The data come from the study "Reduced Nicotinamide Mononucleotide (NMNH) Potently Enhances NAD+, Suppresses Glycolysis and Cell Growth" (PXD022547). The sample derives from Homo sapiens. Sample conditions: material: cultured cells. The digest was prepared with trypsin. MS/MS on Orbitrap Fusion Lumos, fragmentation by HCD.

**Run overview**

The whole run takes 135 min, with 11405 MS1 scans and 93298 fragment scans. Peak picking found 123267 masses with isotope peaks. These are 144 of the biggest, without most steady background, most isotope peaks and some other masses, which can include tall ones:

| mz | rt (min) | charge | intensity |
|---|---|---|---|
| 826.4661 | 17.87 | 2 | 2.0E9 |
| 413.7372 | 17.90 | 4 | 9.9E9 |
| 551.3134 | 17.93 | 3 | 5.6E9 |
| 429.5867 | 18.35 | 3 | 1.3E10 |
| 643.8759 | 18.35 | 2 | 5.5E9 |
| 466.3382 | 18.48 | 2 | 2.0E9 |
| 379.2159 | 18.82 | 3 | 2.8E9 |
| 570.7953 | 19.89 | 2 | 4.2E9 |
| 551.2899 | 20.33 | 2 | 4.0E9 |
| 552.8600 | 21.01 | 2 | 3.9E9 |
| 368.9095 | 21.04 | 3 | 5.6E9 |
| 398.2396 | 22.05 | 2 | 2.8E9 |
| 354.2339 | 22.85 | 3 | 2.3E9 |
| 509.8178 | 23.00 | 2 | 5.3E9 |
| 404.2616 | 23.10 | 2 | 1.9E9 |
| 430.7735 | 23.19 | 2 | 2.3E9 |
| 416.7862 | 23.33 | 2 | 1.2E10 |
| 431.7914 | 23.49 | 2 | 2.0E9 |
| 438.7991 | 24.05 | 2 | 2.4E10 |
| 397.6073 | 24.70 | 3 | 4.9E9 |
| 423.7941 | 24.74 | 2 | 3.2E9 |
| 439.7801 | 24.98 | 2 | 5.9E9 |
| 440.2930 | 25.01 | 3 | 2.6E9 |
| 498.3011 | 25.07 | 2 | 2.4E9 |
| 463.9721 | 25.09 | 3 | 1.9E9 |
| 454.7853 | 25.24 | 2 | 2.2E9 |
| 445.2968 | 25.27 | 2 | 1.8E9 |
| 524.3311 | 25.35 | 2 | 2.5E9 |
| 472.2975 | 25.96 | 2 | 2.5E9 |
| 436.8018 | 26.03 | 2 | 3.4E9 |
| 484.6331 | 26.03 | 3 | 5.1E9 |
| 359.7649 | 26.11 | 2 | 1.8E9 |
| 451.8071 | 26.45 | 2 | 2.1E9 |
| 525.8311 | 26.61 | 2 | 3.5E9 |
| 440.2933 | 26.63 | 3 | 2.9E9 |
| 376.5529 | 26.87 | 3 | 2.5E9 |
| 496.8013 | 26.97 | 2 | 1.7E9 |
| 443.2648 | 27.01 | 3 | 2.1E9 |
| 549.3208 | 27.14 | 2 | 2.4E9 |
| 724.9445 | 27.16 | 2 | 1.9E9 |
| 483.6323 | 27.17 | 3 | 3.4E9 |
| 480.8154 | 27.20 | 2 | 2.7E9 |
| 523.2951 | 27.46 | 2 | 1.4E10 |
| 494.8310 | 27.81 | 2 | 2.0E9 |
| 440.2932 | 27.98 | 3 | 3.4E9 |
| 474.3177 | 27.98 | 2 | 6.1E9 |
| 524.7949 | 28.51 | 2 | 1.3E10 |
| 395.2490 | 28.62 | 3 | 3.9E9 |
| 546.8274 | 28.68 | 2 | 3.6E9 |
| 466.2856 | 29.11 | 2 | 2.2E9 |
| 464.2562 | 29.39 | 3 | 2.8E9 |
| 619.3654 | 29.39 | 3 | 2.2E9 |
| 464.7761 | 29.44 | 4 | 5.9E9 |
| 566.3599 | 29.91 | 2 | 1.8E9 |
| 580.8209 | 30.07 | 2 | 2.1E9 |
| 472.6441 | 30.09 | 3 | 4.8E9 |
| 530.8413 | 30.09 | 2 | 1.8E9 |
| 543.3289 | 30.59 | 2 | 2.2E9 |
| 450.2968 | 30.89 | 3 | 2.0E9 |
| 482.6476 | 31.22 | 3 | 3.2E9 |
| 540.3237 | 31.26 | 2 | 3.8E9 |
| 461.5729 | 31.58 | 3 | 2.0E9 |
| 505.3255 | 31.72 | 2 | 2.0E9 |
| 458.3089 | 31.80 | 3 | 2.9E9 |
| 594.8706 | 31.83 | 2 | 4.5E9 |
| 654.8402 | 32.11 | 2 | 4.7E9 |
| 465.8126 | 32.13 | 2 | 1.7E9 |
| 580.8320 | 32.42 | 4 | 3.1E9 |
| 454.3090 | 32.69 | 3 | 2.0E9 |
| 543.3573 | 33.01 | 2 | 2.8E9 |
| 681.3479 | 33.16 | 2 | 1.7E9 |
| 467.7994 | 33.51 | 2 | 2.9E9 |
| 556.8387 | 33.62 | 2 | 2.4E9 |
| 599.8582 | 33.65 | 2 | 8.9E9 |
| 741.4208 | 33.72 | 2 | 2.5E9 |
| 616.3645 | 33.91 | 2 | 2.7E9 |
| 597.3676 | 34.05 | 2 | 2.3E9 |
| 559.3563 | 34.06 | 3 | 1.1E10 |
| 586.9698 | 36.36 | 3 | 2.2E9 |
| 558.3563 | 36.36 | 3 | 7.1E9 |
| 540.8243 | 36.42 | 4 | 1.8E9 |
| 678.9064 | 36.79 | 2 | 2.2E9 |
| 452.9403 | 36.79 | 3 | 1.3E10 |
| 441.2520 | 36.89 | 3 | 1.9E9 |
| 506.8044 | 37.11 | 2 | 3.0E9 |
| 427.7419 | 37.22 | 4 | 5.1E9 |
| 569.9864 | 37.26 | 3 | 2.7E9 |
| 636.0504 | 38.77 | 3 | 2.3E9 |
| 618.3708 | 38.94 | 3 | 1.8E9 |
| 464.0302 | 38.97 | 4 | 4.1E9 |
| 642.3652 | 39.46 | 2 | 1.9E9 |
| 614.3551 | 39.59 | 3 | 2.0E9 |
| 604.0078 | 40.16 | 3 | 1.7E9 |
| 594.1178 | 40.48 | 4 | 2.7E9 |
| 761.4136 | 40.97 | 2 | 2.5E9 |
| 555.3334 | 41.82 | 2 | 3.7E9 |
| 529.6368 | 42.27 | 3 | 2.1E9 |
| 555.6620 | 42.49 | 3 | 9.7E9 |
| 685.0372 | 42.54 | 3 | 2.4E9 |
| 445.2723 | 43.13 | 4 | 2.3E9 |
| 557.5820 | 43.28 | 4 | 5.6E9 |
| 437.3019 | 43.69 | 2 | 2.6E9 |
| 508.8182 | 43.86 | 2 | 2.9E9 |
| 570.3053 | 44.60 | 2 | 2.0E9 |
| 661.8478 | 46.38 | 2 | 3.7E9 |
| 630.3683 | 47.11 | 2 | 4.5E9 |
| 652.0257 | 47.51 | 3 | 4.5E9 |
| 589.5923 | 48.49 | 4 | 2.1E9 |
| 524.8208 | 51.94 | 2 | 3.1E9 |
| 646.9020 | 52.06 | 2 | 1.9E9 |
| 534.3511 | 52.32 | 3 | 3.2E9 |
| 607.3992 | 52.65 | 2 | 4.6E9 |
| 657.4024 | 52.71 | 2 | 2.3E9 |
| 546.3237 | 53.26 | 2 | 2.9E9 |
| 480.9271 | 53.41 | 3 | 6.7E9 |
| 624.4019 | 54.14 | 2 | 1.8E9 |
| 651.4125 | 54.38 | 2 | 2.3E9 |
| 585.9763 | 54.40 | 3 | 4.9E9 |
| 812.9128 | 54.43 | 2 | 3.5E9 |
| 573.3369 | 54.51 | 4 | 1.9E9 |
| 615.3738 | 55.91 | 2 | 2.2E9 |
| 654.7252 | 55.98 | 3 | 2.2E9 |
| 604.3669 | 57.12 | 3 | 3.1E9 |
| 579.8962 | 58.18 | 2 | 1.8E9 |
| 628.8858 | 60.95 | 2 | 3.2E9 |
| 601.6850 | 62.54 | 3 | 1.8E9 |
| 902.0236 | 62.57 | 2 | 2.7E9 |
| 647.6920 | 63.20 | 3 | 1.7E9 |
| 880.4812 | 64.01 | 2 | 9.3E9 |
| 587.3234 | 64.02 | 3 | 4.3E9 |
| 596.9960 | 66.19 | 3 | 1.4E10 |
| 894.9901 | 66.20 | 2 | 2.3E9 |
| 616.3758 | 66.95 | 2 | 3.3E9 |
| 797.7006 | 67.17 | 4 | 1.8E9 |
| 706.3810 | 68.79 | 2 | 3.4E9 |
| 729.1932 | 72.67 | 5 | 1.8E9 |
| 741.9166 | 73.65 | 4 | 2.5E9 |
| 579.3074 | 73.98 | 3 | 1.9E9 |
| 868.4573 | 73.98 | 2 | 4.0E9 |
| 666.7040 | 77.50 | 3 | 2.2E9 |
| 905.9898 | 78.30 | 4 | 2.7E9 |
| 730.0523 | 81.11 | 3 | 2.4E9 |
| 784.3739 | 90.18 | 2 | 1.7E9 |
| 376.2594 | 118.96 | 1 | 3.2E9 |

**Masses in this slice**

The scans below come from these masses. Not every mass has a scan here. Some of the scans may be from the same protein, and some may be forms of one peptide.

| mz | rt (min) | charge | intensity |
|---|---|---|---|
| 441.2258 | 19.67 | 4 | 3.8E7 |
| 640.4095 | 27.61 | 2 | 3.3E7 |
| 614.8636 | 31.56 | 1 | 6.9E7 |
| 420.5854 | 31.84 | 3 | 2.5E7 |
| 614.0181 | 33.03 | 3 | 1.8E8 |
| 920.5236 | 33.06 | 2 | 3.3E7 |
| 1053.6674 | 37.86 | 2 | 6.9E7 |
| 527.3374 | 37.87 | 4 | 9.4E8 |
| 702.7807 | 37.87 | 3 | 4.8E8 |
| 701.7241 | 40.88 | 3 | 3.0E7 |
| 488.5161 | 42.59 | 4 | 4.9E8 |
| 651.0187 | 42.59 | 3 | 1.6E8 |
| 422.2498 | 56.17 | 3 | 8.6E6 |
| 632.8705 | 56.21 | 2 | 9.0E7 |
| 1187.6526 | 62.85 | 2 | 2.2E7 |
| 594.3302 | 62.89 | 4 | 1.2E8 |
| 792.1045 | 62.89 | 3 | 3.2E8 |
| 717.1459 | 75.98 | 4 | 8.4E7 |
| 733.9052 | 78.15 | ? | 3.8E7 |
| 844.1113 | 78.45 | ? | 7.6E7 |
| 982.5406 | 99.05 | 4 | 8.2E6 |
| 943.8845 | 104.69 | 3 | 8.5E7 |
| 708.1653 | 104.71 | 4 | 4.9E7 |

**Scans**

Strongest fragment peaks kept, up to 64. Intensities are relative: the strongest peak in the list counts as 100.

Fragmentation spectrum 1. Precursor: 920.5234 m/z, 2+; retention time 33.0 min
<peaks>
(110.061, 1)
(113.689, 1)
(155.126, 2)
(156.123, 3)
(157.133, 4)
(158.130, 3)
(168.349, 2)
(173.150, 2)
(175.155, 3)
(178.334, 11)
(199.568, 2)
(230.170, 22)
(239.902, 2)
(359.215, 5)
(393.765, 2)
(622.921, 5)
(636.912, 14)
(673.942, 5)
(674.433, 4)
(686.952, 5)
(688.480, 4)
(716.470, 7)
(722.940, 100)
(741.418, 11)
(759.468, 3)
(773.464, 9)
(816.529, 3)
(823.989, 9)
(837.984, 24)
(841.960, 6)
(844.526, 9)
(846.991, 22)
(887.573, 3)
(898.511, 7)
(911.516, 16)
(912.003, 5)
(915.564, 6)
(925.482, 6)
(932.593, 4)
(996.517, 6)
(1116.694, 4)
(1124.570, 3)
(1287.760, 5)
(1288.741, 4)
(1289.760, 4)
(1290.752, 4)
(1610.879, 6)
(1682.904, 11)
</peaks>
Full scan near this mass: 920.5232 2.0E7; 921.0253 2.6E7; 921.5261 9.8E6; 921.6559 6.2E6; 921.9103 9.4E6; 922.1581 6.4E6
Explained peaks:
925.482,y6
996.517,y7 +A
1124.570,y8 +Q
741.418,y9(2+) +K[TMT6plex]
359.215,b1 +[TMT6plex]-E
716.470,b2 +K[TMT6plex]
844.526,b3 +Q
915.564,b4 +A
636.912,b5(2+) +K[TMT6plex]
722.940,b7(2+) +GD
773.464,b8(2+) +T
837.984,b9(2+) +E
688.480,a2
816.529,a3
887.573,a4
911.516,parent-18(2+)
912.003,parent-17(2+)
230.170,tag ion
ID: [TMT6plex]-EK[TMT6plex]QAK[TMT6plex]GDTEF
Reliability: 99%
From: Calcyclin-binding protein (CACYBP, Q9HB71)

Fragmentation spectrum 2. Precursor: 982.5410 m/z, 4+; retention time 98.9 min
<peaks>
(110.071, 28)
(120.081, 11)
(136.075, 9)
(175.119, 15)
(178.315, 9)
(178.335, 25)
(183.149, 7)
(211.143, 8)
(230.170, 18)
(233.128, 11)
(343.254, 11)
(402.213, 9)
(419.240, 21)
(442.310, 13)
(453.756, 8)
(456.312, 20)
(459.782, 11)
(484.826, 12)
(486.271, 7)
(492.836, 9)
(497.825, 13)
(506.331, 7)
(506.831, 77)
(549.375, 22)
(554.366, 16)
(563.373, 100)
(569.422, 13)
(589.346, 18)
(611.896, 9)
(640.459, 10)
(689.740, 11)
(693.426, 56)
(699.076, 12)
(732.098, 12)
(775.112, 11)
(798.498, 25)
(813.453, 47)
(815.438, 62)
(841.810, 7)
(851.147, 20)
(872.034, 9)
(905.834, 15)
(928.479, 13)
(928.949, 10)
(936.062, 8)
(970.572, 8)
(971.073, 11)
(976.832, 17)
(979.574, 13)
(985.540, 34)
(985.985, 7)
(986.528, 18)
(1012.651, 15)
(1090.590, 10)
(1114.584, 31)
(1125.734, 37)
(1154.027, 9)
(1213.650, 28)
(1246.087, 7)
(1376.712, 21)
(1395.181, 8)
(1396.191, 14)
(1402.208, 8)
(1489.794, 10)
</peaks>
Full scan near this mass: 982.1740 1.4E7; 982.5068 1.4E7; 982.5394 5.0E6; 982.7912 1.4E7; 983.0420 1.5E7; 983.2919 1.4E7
Explained peaks:
175.119,y1 +R
419.240,y3 +PF
589.346,y5 +GI
815.438,y7 +PE
985.540,y9 +GL
1114.584,y10 +E
1213.650,y11 +V
1376.712,y12 +Y
1489.794,y13 +L
456.312,b5(2+)
1012.651,b6 +T
506.831,b6(2+)
1125.734,b7 +I
563.373,b7(2+)
611.896,b8(2+) +P
693.426,b9(2+) +Y
798.498,b11(2+) +PL
872.034,b12(2+) +F
936.062,b13(2+) +Q
979.574,b14(2+) +S
699.076,b15(3+) +H
732.098,b16(3+) +V
775.112,b17(3+) +E
813.453,b18(3+) +D
851.147,b19(3+) +L
402.213,y3-17
640.459,b2-18
497.825,b6-18(2+)
554.366,b7-18(2+)
970.572,b14-18(2+)
971.073,b14-17(2+)
183.149,int IP-28
211.143,int IP
486.271,int PLFQ
110.071,H immonium
120.081,F immonium
136.075,Y immonium
230.170,tag ion
ID: [TMT6plex]-AK[TMT6plex]GPVTIPYPLFQSHVEDLYVEGLPEGIPFR
Reliability: 99%
From: General transcription factor II-I (GTF2I, P78347)

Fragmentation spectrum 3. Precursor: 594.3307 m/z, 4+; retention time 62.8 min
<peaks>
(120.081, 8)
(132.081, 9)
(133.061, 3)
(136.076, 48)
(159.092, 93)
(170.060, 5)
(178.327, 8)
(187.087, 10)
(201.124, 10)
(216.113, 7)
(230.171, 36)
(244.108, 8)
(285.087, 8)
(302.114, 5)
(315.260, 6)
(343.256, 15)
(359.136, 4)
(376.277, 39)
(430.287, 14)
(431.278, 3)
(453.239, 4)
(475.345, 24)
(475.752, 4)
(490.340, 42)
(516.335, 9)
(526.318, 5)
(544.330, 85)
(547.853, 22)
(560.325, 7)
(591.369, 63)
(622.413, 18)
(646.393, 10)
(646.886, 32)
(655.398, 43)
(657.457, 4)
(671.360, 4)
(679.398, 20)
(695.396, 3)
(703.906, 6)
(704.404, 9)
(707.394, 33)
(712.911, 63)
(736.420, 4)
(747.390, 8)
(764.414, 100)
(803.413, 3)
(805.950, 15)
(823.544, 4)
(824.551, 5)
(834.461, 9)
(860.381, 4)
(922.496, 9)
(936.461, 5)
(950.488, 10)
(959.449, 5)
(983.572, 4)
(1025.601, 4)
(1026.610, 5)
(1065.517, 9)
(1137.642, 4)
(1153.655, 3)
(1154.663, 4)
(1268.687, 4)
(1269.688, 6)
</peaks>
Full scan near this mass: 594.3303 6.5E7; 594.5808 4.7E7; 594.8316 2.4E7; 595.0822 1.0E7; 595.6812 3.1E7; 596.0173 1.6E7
Explained peaks:
376.277,y1 +K[TMT6plex]
475.345,y2 +V
622.413,y3 +F
490.340,y4(2+) +K[TMT6plex]
547.853,y5(2+) +D
591.369,y6(2+) +S
655.398,y7(2+) +Q
712.911,y8(2+) +D
805.950,y9(2+) +W
834.461,y10(2+) +G
343.256,b1 +[TMT6plex]-I
430.287,b2 +S
544.330,b3 +N
707.394,b4 +Y
764.414,b5 +G
950.488,b6 +W
1065.517,b7 +D
646.393,y7-18(2+)
646.886,y7-17(2+)
703.906,y8-18(2+)
704.404,y8-17(2+)
526.318,b3-18
747.390,b5-17
315.260,a1
516.335,a3
679.398,a4
736.420,a5
922.496,a6
216.113,int GW-28
244.108,int GW
302.114,int WD
359.136,int GWD
560.325,int SDK[TMT6plex]
120.081,F immonium
136.076,Y immonium
159.092,W immonium
230.171,tag ion
ID: [TMT6plex]-ISNYGWDQSDK[TMT6plex]FVK[TMT6plex]
Reliability: 99%
From: Calcyclin-binding protein (CACYBP, Q9HB71)

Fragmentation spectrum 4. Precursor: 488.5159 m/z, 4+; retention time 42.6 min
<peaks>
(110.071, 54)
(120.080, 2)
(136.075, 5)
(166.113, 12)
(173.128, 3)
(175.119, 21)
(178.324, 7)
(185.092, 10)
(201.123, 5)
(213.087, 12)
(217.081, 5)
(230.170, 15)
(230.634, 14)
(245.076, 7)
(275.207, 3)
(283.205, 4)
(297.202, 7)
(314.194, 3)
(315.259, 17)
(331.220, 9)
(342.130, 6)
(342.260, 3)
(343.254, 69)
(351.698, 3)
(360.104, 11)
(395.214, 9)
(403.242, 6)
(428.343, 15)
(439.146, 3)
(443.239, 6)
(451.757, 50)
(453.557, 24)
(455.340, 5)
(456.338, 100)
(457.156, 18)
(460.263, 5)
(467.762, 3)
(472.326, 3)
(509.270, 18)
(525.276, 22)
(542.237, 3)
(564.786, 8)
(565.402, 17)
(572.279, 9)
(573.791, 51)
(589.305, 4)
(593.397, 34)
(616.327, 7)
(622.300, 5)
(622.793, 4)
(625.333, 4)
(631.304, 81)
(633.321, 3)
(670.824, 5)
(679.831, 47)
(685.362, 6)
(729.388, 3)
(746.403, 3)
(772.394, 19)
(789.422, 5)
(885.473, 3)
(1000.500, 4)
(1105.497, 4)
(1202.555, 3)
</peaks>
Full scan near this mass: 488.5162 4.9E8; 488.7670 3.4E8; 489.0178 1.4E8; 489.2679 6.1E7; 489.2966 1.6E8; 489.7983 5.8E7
Explained peaks:
175.119,y1 +R
331.220,y2 +R
166.113,y2(2+)
460.263,y3 +E
230.634,y3(2+)
589.305,y4 +E
351.698,y5(2+) +L
789.422,y6 +S
395.214,y6(2+)
451.757,y7(2+) +I
509.270,y8(2+) +D
573.791,y9(2+) +E
631.304,y10(2+) +D
679.831,y11(2+) +P
453.557,y11(3+)
343.254,b1 +[TMT6plex]-L
456.338,b2 +I
593.397,b3 +H
297.202,b3(2+)
403.242,b5(2+) +PD
467.762,b6(2+) +E
525.276,b7(2+) +D
625.333,b9(2+) +IS
746.403,b11(2+) +LE
314.194,y2-17
443.239,y3-17
572.279,y4-17
685.362,y5-17
772.394,y6-17
885.473,y7-17
1000.500,y8-17
564.786,y9-18(2+)
622.300,y10-18(2+)
622.793,y10-17(2+)
670.824,y11-18(2+)
616.327,b9-18(2+)
315.259,a1
428.343,a2
565.402,a3
173.128,int IS-28
185.092,int PD-28
201.123,int IS
213.087,int PD
217.081,int DE-28
245.076,int DE
342.130,int PDE
360.104,int DED
457.156,int PDED
110.071,H immonium
230.170,tag ion
ID: [TMT6plex]-LIHPDEDISLEERR
Reliability: 99%
From: BUB3-interacting and GLEBS motif-containing protein ZNF207 (ZNF207, O43670)

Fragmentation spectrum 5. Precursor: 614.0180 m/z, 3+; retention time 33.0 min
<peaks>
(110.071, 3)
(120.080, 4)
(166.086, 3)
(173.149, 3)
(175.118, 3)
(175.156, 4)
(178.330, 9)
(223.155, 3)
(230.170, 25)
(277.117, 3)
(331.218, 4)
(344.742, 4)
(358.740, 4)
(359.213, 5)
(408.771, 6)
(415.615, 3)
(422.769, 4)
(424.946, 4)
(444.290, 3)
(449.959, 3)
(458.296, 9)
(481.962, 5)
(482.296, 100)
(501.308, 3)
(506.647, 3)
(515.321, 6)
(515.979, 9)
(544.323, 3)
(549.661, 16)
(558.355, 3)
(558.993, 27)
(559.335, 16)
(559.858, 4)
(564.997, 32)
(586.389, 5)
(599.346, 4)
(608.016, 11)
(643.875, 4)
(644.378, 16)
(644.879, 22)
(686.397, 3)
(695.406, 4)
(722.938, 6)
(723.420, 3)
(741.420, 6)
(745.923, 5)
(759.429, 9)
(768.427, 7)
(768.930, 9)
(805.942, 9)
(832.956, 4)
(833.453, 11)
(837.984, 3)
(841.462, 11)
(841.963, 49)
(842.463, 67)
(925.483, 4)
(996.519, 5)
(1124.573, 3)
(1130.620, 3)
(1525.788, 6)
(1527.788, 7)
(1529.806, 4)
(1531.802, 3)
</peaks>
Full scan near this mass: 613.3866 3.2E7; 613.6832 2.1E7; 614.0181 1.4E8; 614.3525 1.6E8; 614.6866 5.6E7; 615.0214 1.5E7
Same neutral mass as scan 1, in a different charge state and at about the same time. Shared peaks include scan 1's b1, b7(2+), b9(2+), y6, y7, y8 and y9(2+).
Explained peaks:
166.086,y1 +F
925.483,y6
996.519,y7 +A
1124.573,y8 +Q
741.420,y9(2+) +K[TMT6plex]
359.213,b1 +[TMT6plex]-E
358.740,b2(2+) +K[TMT6plex]
422.769,b3(2+) +Q
722.938,b7(2+)
837.984,b9(2+) +TE
277.117,y2-18
331.218,a1
608.016,parent-18(3+)
120.080,F immonium
230.170,tag ion
ID: [TMT6plex]-EK[TMT6plex]QAK[TMT6plex]GDTEF
Reliability: 90%
From: Calcyclin-binding protein (CACYBP, Q9HB71)

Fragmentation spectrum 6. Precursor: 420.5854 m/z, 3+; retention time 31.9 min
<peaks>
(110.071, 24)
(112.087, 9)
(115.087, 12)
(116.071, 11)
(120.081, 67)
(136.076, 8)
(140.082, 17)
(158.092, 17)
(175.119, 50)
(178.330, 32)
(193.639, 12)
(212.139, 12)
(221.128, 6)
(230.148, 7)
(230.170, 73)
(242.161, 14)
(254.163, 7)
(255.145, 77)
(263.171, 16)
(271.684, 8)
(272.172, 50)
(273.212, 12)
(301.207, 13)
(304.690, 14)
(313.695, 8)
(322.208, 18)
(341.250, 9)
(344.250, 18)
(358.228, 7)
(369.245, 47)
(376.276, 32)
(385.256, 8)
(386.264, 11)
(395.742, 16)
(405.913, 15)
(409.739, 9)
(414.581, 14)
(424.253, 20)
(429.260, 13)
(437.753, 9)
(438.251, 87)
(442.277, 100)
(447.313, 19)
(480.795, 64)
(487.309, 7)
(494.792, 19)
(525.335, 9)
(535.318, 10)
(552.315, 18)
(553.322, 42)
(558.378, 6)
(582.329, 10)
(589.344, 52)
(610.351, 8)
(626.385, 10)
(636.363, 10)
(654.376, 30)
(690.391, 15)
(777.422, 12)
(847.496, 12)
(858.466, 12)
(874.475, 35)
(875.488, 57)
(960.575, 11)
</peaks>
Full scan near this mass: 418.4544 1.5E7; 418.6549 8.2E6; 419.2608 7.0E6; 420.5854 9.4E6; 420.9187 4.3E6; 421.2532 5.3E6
Explained peaks:
175.119,y1 +R
272.172,y2 +P
385.256,y3 +I
442.277,y4 +G
589.344,y5 +F
690.391,y6 +T
777.422,y7 +S
874.475,y8 +P
193.639,b1(2+) +[TMT6plex]-R
409.739,b5(2+)
875.488,b6 +G
438.251,b6(2+)
494.792,b7(2+) +I
158.092,y1-17
255.145,y2-17
654.376,b4-17
858.466,b6-17
847.496,a6
414.581,parent-18(3+)
112.087,R-17 immonium
120.081,F immonium
230.170,tag ion
ID: [TMT6plex]-RPSTFGIPR
Reliability: 99%
From: General transcription factor II-I (GTF2I, P78347)

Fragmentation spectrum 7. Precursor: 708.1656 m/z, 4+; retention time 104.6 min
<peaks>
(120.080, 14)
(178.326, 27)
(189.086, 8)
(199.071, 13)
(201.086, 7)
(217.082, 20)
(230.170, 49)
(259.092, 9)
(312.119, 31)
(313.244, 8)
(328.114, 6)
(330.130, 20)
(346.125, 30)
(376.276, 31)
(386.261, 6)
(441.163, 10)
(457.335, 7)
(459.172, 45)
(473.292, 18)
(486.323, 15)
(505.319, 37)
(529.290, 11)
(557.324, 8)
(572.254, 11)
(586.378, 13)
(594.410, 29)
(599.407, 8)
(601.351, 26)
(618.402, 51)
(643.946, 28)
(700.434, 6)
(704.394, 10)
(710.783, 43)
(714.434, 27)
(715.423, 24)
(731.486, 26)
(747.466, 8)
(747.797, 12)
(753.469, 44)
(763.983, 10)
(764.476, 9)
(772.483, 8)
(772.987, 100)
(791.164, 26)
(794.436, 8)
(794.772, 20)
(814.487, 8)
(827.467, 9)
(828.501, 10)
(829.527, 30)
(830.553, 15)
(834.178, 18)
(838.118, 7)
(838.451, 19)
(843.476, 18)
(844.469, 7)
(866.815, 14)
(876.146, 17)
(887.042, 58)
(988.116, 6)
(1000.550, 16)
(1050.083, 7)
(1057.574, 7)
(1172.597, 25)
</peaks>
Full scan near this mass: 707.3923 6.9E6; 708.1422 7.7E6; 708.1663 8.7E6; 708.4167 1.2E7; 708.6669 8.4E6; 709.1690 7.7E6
Explained peaks:
376.276,y1 +K[TMT6plex]
505.319,y2 +E
618.402,y3 +L
731.486,y4 +L
830.553,y5 +V
594.410,y6(2+) +K[TMT6plex]
643.946,y7(2+) +V
772.987,y9(2+) +EE
829.527,y10(2+) +L
887.042,y11(2+) +D
710.783,y12(3+) +K[TMT6plex]
753.469,y13(3+) +Q
791.164,y14(3+) +L
834.178,y15(3+) +E
201.086,b2 +[Acetyl]-AS
330.130,b3 +E
459.172,b4 +E
572.254,b5 +L
1057.574,b7 +QK[TMT6plex]
529.290,b7(2+)
1172.597,b8 +D
1000.550,b13(2+)
1050.083,b14(2+) +V
763.983,y9-18(2+)
764.476,y9-17(2+)
312.119,b3-18
441.163,b4-18
189.086,int SE-28
199.071,int SE-18
217.082,int SE
259.092,int EE
328.114,int SEE-18
346.125,int SEE
457.335,int VK[TMT6plex]
473.292,int K[TMT6plex]D
486.323,int QK[TMT6plex]
586.378,int K[TMT6plex]DL
599.407,int LQK[TMT6plex]
601.351,int QK[TMT6plex]D
714.434,int LQK[TMT6plex]D
715.423,int K[TMT6plex]DLE
230.170,tag ion
ID: [Acetyl]-ASEELQK[TMT6plex]DLEEVK[TMT6plex]VLLEK[TMT6plex]
Reliability: 99%
From: Calcyclin-binding protein (CACYBP, Q9HB71)

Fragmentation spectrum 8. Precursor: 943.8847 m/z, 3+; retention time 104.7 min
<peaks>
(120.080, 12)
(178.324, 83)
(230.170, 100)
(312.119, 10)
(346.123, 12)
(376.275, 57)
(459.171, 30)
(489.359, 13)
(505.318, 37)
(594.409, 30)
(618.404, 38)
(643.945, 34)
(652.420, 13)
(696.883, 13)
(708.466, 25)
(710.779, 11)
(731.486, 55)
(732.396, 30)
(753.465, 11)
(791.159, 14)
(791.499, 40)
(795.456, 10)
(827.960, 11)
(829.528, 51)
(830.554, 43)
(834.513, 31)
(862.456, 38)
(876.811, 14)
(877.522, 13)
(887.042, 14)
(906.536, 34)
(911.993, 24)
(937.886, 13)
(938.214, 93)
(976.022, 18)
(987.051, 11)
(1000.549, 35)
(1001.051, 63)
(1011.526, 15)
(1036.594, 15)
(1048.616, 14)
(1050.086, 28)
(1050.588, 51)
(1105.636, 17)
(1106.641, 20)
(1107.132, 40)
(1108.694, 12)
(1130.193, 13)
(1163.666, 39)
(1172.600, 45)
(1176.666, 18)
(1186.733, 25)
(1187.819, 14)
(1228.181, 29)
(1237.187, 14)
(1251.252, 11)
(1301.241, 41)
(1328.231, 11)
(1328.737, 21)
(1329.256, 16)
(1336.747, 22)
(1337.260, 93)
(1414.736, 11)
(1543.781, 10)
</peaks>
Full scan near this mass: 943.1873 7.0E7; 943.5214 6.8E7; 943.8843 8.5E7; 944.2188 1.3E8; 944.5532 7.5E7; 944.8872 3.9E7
Same neutral mass as scan 7, at another charge and at about the same time. Shared peaks include that scan's y2, y3, y4, y5, y6(2+), y7(2+), y10(2+) and y11(2+).
Explained peaks:
376.275,y1 +K[TMT6plex]
505.318,y2 +E
618.404,y3 +L
731.486,y4 +L
830.554,y5 +V
1187.819,y6 +K[TMT6plex]
594.409,y6(2+)
643.945,y7(2+) +V
708.466,y8(2+) +E
829.528,y10(2+) +LE
887.042,y11(2+) +D
459.171,b4
1172.600,b8
1414.736,b10 +LE
1543.781,b11 +E
1000.549,b13(2+) +VK[TMT6plex]
1050.086,b14(2+) +V
312.119,b3-18
937.886,parent-18(3+)
938.214,parent-17(3+)
346.123,int SEE
230.170,tag ion
1001.051,b13(2+) M+1
1050.588,b14(2+) M+1
ID: [Acetyl]-ASEELQK[TMT6plex]DLEEVK[TMT6plex]VLLEK[TMT6plex]
Reliability: 99%
From: Calcyclin-binding protein (CACYBP, Q9HB71)

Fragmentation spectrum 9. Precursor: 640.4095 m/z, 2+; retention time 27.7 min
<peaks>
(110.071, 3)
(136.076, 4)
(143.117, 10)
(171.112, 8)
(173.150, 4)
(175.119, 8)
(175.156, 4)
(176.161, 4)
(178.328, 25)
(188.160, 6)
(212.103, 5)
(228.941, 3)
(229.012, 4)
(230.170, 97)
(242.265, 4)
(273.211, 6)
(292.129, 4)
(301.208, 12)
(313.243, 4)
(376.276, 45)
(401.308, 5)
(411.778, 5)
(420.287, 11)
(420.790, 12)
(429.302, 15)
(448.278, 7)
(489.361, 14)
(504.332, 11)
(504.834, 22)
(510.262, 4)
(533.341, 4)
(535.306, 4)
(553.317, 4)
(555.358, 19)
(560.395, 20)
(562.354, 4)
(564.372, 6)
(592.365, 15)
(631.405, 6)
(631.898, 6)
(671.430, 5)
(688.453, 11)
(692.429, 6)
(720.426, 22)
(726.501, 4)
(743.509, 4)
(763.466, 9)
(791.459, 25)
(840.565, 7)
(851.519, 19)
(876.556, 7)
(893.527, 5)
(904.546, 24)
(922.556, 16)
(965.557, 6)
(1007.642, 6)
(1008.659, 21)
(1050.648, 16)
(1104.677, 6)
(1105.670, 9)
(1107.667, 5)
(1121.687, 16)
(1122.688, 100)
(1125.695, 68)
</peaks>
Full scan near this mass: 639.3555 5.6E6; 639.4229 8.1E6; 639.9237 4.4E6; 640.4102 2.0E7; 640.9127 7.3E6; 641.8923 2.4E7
Explained peaks:
376.276,y1 +K[TMT6plex]
489.361,y2 +I
560.395,y3 +A
688.453,y4 +Q
851.519,y5 +Y
922.556,y6 +A
429.302,b2 +K[TMT6plex]A
592.365,b3 +Y
720.426,b4 +Q
791.459,b5 +A
904.546,b6 +I
671.430,y4-17
401.308,a2
564.372,a3
692.429,a4
763.466,a5
876.556,a6
631.405,parent-18(2+)
631.898,parent-17(2+)
136.076,Y immonium
230.170,tag ion
ID: K[TMT6plex]AYQAIK[TMT6plex]
Reliability: 25%
Also possible: [TMT6plex]-KYAQAIK[TMT6plex] (25%); K[TMT6plex]YAQAIK[TMT6plex] (15%)

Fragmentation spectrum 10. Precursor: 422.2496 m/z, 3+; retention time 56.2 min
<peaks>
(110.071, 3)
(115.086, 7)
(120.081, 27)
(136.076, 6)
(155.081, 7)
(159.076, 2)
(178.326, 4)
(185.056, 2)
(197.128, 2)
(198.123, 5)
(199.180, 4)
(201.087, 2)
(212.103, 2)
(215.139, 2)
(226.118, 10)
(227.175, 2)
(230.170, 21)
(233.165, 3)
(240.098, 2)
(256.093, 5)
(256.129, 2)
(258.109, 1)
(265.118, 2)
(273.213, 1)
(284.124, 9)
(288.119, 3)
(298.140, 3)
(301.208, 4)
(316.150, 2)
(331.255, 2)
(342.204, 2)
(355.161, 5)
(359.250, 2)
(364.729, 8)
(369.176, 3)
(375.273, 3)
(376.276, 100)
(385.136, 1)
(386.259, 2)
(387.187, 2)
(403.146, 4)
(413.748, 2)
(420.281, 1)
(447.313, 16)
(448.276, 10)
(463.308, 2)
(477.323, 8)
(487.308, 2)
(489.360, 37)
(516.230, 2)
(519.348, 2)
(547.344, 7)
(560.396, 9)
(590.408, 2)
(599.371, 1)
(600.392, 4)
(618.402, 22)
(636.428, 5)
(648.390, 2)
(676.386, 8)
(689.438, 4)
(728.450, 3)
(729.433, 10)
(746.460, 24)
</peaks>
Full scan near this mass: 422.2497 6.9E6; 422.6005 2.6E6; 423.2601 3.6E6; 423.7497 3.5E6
Explained peaks:
376.276,y1 +K[TMT6plex]
489.360,y2 +I
636.428,y3 +F
227.175,b2 +IL
342.204,b3 +D
359.250,y1-17
199.180,a2
288.119,int SAE
298.140,int LDS-18
316.150,int LDS
387.187,int LDSA
403.146,int DSAE
120.081,F immonium
230.170,tag ion
ID: ILDSAEFIK[TMT6plex]
Reliability: 98%
From: General transcription factor II-I (GTF2I, P78347)

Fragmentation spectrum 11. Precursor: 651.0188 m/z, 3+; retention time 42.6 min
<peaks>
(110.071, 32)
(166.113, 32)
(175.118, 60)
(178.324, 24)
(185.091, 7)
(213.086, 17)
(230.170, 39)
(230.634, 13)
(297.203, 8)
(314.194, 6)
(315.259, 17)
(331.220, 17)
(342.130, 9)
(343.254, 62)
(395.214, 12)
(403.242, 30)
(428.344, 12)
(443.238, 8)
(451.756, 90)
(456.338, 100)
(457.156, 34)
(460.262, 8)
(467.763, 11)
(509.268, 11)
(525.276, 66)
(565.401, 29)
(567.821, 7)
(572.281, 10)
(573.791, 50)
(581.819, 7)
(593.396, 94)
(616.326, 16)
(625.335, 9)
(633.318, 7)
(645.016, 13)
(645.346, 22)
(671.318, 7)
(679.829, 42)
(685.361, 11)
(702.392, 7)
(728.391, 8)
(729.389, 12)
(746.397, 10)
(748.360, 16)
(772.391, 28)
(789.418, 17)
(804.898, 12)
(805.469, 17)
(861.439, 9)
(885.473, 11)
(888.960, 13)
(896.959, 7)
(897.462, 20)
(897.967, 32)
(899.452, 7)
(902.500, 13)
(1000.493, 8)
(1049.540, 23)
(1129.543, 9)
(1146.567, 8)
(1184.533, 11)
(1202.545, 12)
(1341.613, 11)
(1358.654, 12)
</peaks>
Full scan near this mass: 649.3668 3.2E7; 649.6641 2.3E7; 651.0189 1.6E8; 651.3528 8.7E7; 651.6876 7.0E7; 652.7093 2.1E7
Same neutral mass as scan 4, at another charge and at about the same time. Shared peaks include that scan's y3, y3(2+), y6, y6(2+), y7(2+), y8(2+), y9(2+) and y11(2+).
Explained peaks:
175.118,y1 +R
331.220,y2 +R
166.113,y2(2+)
460.262,y3 +E
230.634,y3(2+)
702.392,y5 +LE
789.418,y6 +S
395.214,y6(2+)
902.500,y7 +I
451.756,y7(2+)
509.268,y8(2+) +D
1146.567,y9 +E
573.791,y9(2+)
1358.654,y11 +PD
679.829,y11(2+)
748.360,y12(2+) +H
804.898,y13(2+) +I
343.254,b1 +[TMT6plex]-L
456.338,b2 +I
593.396,b3 +H
297.203,b3(2+)
805.469,b5 +PD
403.242,b5(2+)
467.763,b6(2+) +E
1049.540,b7 +D
525.276,b7(2+)
581.819,b8(2+) +I
625.335,b9(2+) +S
746.397,b11(2+) +LE
314.194,y2-17
443.238,y3-17
572.281,y4-17
685.361,y5-17
772.391,y6-17
885.473,y7-17
1129.543,y9-17
671.318,y11-17(2+)
616.326,b9-18(2+)
315.259,a1
428.344,a2
565.401,a3
645.016,parent-18(3+)
645.346,parent-17(3+)
185.091,int PD-28
213.086,int PD
342.130,int PDE
457.156,int PDED
110.071,H immonium
230.170,tag ion
ID: [TMT6plex]-LIHPDEDISLEERR
Reliability: 99%
From: BUB3-interacting and GLEBS motif-containing protein ZNF207 (ZNF207, O43670)

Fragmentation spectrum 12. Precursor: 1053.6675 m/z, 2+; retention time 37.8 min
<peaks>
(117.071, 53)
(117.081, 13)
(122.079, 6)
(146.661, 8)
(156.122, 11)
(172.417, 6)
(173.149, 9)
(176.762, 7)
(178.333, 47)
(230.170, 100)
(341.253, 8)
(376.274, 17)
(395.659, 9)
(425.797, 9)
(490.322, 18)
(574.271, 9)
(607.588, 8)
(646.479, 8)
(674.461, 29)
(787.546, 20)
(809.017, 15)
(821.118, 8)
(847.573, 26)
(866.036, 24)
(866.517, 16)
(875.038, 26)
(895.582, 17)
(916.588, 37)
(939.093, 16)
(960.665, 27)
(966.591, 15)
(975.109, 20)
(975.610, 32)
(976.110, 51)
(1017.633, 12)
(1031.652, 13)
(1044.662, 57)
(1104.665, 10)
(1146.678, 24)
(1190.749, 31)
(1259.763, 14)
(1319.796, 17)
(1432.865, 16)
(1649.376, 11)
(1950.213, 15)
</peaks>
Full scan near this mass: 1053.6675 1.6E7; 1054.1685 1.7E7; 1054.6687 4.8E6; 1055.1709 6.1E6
Explained peaks:
376.274,y1 +K[TMT6plex]
490.322,y2 +N
847.573,y3 +K[TMT6plex]
960.665,y4 +I
1190.749,y6 +TE
1319.796,y7 +E
1432.865,y8 +I
895.582,y9(2+) +K[TMT6plex]
674.461,b2 +[TMT6plex]-SK[TMT6plex]
787.546,b3 +I
916.588,b4 +E
1017.633,b5 +T
1146.678,b6 +E
1259.763,b7 +I
809.017,b8(2+) +K[TMT6plex]
866.036,b9(2+) +N
1044.662,parent-18(2+)
230.170,tag ion
ID: [TMT6plex]-SK[TMT6plex]IETEIK[TMT6plex]NK[TMT6plex]
Reliability: 99%
From: Calcyclin-binding protein (CACYBP, Q9HB71)

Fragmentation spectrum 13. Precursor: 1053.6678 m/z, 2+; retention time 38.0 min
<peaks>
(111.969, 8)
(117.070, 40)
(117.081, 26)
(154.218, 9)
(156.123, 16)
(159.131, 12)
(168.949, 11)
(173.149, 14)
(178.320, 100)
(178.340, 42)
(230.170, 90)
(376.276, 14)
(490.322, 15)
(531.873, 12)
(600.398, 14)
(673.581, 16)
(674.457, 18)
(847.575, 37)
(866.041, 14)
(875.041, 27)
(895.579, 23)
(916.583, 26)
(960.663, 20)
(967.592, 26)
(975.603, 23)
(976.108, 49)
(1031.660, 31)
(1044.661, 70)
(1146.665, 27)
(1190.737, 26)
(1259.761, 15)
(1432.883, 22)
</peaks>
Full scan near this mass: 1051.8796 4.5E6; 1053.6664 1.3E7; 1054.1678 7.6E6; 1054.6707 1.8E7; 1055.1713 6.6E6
Same precursor as scan 12 and at about the same time. Shared peaks include that scan's b9(2+), y1, y2, y3, y4, y6, y8 and y9(2+).
Explained peaks:
376.276,y1 +K[TMT6plex]
490.322,y2 +N
847.575,y3 +K[TMT6plex]
960.663,y4 +I
1190.737,y6 +TE
1432.883,y8 +IE
895.579,y9(2+) +K[TMT6plex]
674.457,b2 +[TMT6plex]-SK[TMT6plex]
916.583,b4 +IE
1146.665,b6 +TE
1259.761,b7 +I
866.041,b9(2+) +K[TMT6plex]N
1044.661,parent-18(2+)
230.170,tag ion
ID: [TMT6plex]-SK[TMT6plex]IETEIK[TMT6plex]NK[TMT6plex]
Reliability: 99%
From: Calcyclin-binding protein (CACYBP, Q9HB71)

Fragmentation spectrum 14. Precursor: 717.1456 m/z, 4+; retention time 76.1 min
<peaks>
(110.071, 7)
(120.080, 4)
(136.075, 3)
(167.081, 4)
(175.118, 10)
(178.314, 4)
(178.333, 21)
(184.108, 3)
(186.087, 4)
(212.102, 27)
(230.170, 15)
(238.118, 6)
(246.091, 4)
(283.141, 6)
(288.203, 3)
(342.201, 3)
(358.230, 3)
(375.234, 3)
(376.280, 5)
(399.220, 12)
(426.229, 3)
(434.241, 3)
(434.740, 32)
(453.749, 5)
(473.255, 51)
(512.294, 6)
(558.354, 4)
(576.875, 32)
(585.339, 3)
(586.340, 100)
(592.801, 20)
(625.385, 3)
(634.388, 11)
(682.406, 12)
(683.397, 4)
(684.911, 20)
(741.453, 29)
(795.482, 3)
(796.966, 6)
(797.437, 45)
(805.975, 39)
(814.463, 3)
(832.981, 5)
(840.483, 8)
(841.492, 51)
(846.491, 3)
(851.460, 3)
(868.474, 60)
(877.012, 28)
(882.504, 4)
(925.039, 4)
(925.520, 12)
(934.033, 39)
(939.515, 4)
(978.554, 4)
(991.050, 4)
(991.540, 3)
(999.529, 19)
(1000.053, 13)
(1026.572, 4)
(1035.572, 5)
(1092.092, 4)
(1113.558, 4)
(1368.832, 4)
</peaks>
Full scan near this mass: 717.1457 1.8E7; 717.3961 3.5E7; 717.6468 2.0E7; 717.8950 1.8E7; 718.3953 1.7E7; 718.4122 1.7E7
Explained peaks:
175.118,y1 +R
288.203,y2 +L
375.234,y3 +S
512.294,y4 +H
625.385,y5 +L
682.406,y6 +G
795.482,y7 +L
576.875,y8(2+) +K[TMT6plex]
634.388,y9(2+) +D
684.911,y10(2+) +T
741.453,y11(2+) +I
805.975,y12(2+) +E
841.492,y13(2+) +A
877.012,y14(2+) +A
934.033,y15(2+) +N
1092.092,y18(2+) +NAM
358.230,b1 +[TMT6plex]-Q
473.255,b2 +D
586.340,b3 +L
683.397,b4 +P
797.437,b5 +N
868.474,b6 +A
1113.558,b8 +MN
796.966,y12-18(2+)
832.981,y13-17(2+)
925.520,y15-17(2+)
991.050,y16-17(2+)
840.483,a6
184.108,int PN-28
186.087,int NA
212.102,int PN
246.091,int MN
283.141,int PNA
110.071,H immonium
230.170,tag ion
ID: [TMT6plex]-QDLPNAMNAAEITDK[TMT6plex]LGLHSLR
Reliability: 99%
From: ADP-ribosylation factor 1 (ARF1, P84077) (or a close relative)

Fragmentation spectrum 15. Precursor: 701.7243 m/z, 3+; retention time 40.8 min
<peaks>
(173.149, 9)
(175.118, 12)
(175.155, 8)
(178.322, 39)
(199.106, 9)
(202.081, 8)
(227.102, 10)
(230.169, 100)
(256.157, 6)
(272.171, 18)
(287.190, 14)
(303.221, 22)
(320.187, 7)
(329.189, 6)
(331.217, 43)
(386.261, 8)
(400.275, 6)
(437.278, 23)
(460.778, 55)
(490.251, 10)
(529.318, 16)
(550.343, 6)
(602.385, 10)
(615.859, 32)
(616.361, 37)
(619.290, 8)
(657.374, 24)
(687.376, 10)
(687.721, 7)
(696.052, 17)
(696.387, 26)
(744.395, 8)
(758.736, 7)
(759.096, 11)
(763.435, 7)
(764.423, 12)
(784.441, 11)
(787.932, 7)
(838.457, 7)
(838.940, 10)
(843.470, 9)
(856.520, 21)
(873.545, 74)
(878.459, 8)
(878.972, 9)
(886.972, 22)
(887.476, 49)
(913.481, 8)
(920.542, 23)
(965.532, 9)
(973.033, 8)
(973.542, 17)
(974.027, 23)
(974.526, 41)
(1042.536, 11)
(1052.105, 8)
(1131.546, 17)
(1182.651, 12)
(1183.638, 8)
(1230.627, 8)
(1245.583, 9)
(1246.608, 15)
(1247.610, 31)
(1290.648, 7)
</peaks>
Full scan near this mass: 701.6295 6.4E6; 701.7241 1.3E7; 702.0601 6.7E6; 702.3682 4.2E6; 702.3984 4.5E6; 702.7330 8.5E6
Explained peaks:
175.118,y1 +R
272.171,y2 +P
873.545,y5 +PFK[TMT6plex]
437.278,y5(2+)
615.859,y9(2+)
787.932,y12(2+) +QTN[Deamidated]
838.457,y13(2+) +T
886.972,y14(2+) +P
331.217,b1 +[TMT6plex]-T
529.318,b3 +PT
657.374,b4 +Q
1131.546,b9
856.520,y5-17
878.459,y14-17(2+)
303.221,a1
400.275,a2
696.052,parent-17(3+)
602.385,int PFK[TMT6plex]
230.169,tag ion
616.361,y9(2+) M+1
696.387,parent-17(3+) M+1
ID: [TMT6plex]-TPTQTN[Deamidated]GSNVPFK[TMT6plex]PR
Reliability: 95%
From: General transcription factor II-I (GTF2I, P78347)

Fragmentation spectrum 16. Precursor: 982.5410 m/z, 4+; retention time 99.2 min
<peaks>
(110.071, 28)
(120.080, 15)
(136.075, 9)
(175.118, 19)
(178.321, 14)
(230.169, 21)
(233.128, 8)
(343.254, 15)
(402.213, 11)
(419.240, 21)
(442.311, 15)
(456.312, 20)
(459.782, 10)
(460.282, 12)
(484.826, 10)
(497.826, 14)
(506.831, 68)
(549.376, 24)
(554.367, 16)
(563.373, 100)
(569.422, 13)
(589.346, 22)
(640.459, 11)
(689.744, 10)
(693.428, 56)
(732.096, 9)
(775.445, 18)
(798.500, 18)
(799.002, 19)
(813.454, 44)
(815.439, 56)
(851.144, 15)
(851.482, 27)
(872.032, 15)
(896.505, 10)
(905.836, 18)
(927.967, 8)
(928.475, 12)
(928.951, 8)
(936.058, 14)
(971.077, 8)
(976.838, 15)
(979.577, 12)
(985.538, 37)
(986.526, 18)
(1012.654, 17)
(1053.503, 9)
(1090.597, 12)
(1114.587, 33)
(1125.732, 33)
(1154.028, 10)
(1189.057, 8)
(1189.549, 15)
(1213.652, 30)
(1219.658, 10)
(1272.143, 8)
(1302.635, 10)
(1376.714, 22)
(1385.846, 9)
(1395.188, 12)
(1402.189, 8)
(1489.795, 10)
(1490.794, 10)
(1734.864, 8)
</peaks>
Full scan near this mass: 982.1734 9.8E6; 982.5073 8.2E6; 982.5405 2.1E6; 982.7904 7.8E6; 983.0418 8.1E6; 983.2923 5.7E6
Same precursor as scan 2 and at about the same time. Recurring here: that scan's y3, y5, y7, y9, y10, y11, y12 and y13.
Explained peaks:
175.118,y1 +R
419.240,y3 +PF
589.346,y5 +GI
815.439,y7 +PE
985.538,y9 +GL
1114.587,y10 +E
1213.652,y11 +V
1376.714,y12 +Y
1489.795,y13 +L
456.312,b5(2+)
1012.654,b6 +T
506.831,b6(2+)
1125.732,b7 +I
563.373,b7(2+)
1385.846,b9 +PY
693.428,b9(2+)
798.500,b11(2+) +PL
872.032,b12(2+) +F
936.058,b13(2+) +Q
979.577,b14(2+) +S
732.096,b16(3+) +HV
1219.658,b18(2+) +ED
813.454,b18(3+)
851.144,b19(3+) +L
402.213,y3-17
640.459,b2-18
497.826,b6-18(2+)
554.367,b7-18(2+)
110.071,H immonium
120.080,F immonium
136.075,Y immonium
230.169,tag ion
799.002,b11(2+) M+1
851.482,b19(3+) M+1
1490.794,y13 M+1
ID: [TMT6plex]-AK[TMT6plex]GPVTIPYPLFQSHVEDLYVEGLPEGIPFR
Reliability: 99%
From: General transcription factor II-I (GTF2I, P78347)

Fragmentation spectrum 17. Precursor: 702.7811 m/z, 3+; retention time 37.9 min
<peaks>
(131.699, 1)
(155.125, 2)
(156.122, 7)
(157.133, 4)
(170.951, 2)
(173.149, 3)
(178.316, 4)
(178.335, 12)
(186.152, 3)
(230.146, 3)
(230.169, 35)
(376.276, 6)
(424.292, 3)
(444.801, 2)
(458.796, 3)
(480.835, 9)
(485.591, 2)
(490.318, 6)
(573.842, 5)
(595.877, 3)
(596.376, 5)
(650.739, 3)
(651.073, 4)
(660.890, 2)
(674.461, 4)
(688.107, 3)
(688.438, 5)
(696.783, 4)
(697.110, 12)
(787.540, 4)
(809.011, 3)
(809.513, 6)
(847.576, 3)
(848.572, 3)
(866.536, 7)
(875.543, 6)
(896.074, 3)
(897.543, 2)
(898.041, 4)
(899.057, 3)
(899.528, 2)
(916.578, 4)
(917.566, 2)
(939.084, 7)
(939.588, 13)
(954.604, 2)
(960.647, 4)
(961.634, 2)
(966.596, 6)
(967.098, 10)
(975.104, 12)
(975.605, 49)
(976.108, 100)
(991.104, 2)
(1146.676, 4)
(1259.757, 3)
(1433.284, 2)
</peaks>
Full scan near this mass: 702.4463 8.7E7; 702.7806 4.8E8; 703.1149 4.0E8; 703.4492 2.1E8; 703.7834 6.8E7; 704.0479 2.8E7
The same neutral mass as scan 13, at another charge and at about the same time. The peaks in common include scan 13's b2, b4, b6, b7, y1, y2 and y3.
Explained peaks:
376.276,y1 +K[TMT6plex]
490.318,y2 +N
847.576,y3 +K[TMT6plex]
424.292,y3(2+)
480.835,y4(2+) +I
595.877,y6(2+) +TE
674.461,b2 +[TMT6plex]-SK[TMT6plex]
787.540,b3 +I
916.578,b4 +E
458.796,b4(2+)
1146.676,b6 +TE
573.842,b6(2+)
1259.757,b7 +I
809.011,b8(2+) +K[TMT6plex]
696.783,parent-18(3+)
697.110,parent-17(3+)
230.169,tag ion
596.376,y6(2+) M+1
809.513,b8(2+) M+1
ID: [TMT6plex]-SK[TMT6plex]IETEIK[TMT6plex]NK[TMT6plex]
Reliability: 99%
From: Calcyclin-binding protein (CACYBP, Q9HB71)

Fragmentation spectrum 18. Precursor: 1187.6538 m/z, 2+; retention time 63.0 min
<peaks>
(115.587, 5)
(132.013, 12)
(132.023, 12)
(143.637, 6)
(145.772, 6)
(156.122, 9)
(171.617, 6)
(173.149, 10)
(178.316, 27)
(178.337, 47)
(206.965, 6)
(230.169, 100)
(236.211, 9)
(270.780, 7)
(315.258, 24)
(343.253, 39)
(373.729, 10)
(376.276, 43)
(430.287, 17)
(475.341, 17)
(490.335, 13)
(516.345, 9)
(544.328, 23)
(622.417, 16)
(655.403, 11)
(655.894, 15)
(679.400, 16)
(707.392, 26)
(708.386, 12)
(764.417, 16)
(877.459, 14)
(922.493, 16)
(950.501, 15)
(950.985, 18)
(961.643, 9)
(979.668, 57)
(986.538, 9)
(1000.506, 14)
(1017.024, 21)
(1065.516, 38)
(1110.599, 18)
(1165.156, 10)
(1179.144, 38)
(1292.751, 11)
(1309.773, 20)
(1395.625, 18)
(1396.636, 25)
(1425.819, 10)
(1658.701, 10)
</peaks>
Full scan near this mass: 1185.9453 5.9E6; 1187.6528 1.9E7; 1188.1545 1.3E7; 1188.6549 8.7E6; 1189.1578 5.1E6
Same neutral mass as scan 3, in a different charge state and at about the same time. The peaks in common include that scan's b4, b5, b6, b7, y1, y2, y3 and y7(2+).
Explained peaks:
376.276,y1 +K[TMT6plex]
475.341,y2 +V
622.417,y3 +F
979.668,y4 +K[TMT6plex]
1309.773,y7 +QSD
655.403,y7(2+)
343.253,b1 +[TMT6plex]-I
430.287,b2 +S
544.328,b3 +N
707.392,b4 +Y
764.417,b5 +G
950.501,b6 +W
1065.516,b7 +D
1395.625,b10 +QSD
1292.751,y7-17
315.258,a1
679.400,a4
922.493,a6
1179.144,parent-17(2+)
230.169,tag ion
1396.636,b10 M+1
ID: [TMT6plex]-ISNYGWDQSDK[TMT6plex]FVK[TMT6plex]
Reliability: 99%
From: Calcyclin-binding protein (CACYBP, Q9HB71)

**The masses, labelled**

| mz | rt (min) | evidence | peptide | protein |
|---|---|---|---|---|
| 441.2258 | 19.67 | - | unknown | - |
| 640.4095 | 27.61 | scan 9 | K[TMT6plex]AYQAIK[TMT6plex] (only a guess) | - |
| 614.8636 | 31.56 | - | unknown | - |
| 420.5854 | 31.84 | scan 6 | [TMT6plex]-RPSTFGIPR | GTF2I |
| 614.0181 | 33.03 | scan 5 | [TMT6plex]-EK[TMT6plex]QAK[TMT6plex]GDTEF | CACYBP |
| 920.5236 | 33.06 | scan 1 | [TMT6plex]-EK[TMT6plex]QAK[TMT6plex]GDTEF | CACYBP |
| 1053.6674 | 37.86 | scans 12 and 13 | [TMT6plex]-SK[TMT6plex]IETEIK[TMT6plex]NK[TMT6plex] | CACYBP |
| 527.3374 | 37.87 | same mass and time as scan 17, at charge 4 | [TMT6plex]-SK[TMT6plex]IETEIK[TMT6plex]NK[TMT6plex] | CACYBP |
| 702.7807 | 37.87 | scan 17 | [TMT6plex]-SK[TMT6plex]IETEIK[TMT6plex]NK[TMT6plex] | CACYBP |
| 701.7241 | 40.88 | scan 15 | [TMT6plex]-TPTQTN[Deamidated]GSNVPFK[TMT6plex]PR | GTF2I |
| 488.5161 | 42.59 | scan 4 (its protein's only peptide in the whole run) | [TMT6plex]-LIHPDEDISLEERR | ZNF207 (rests on one peptide) |
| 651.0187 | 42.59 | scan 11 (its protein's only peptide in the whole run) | [TMT6plex]-LIHPDEDISLEERR | ZNF207 (rests on one peptide) |
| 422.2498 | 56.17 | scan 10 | ILDSAEFIK[TMT6plex] | GTF2I |
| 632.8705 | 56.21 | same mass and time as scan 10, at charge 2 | ILDSAEFIK[TMT6plex] | GTF2I |
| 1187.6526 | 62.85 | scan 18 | [TMT6plex]-ISNYGWDQSDK[TMT6plex]FVK[TMT6plex] | CACYBP |
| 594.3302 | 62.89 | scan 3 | [TMT6plex]-ISNYGWDQSDK[TMT6plex]FVK[TMT6plex] | CACYBP |
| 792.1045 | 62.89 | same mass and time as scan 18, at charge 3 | [TMT6plex]-ISNYGWDQSDK[TMT6plex]FVK[TMT6plex] | CACYBP |
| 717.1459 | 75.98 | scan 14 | [TMT6plex]-QDLPNAMNAAEITDK[TMT6plex]LGLHSLR | ARF1 (or a close relative) |
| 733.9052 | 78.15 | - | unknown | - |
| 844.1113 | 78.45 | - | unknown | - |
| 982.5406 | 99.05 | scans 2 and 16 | [TMT6plex]-AK[TMT6plex]GPVTIPYPLFQSHVEDLYVEGLPEGIPFR | GTF2I |
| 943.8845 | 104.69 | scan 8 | [Acetyl]-ASEELQK[TMT6plex]DLEEVK[TMT6plex]VLLEK[TMT6plex] | CACYBP |
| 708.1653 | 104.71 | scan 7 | [Acetyl]-ASEELQK[TMT6plex]DLEEVK[TMT6plex]VLLEK[TMT6plex] | CACYBP |

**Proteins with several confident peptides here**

- Scans 1, 3, 5, 7, 8, 12, 13, 17 and 18: 4 peptides of Calcyclin-binding protein (CACYBP, Q9HB71). These scans cover residues 2-19, 34-43, 75-88 and 219-228 of its 228 residues.
- Scans 2, 6, 10, 15 and 16: 4 peptides of General transcription factor II-I (GTF2I, P78347). These scans cover residues 379-409, 703-717, 782-790 and 929-937 of its 998 residues.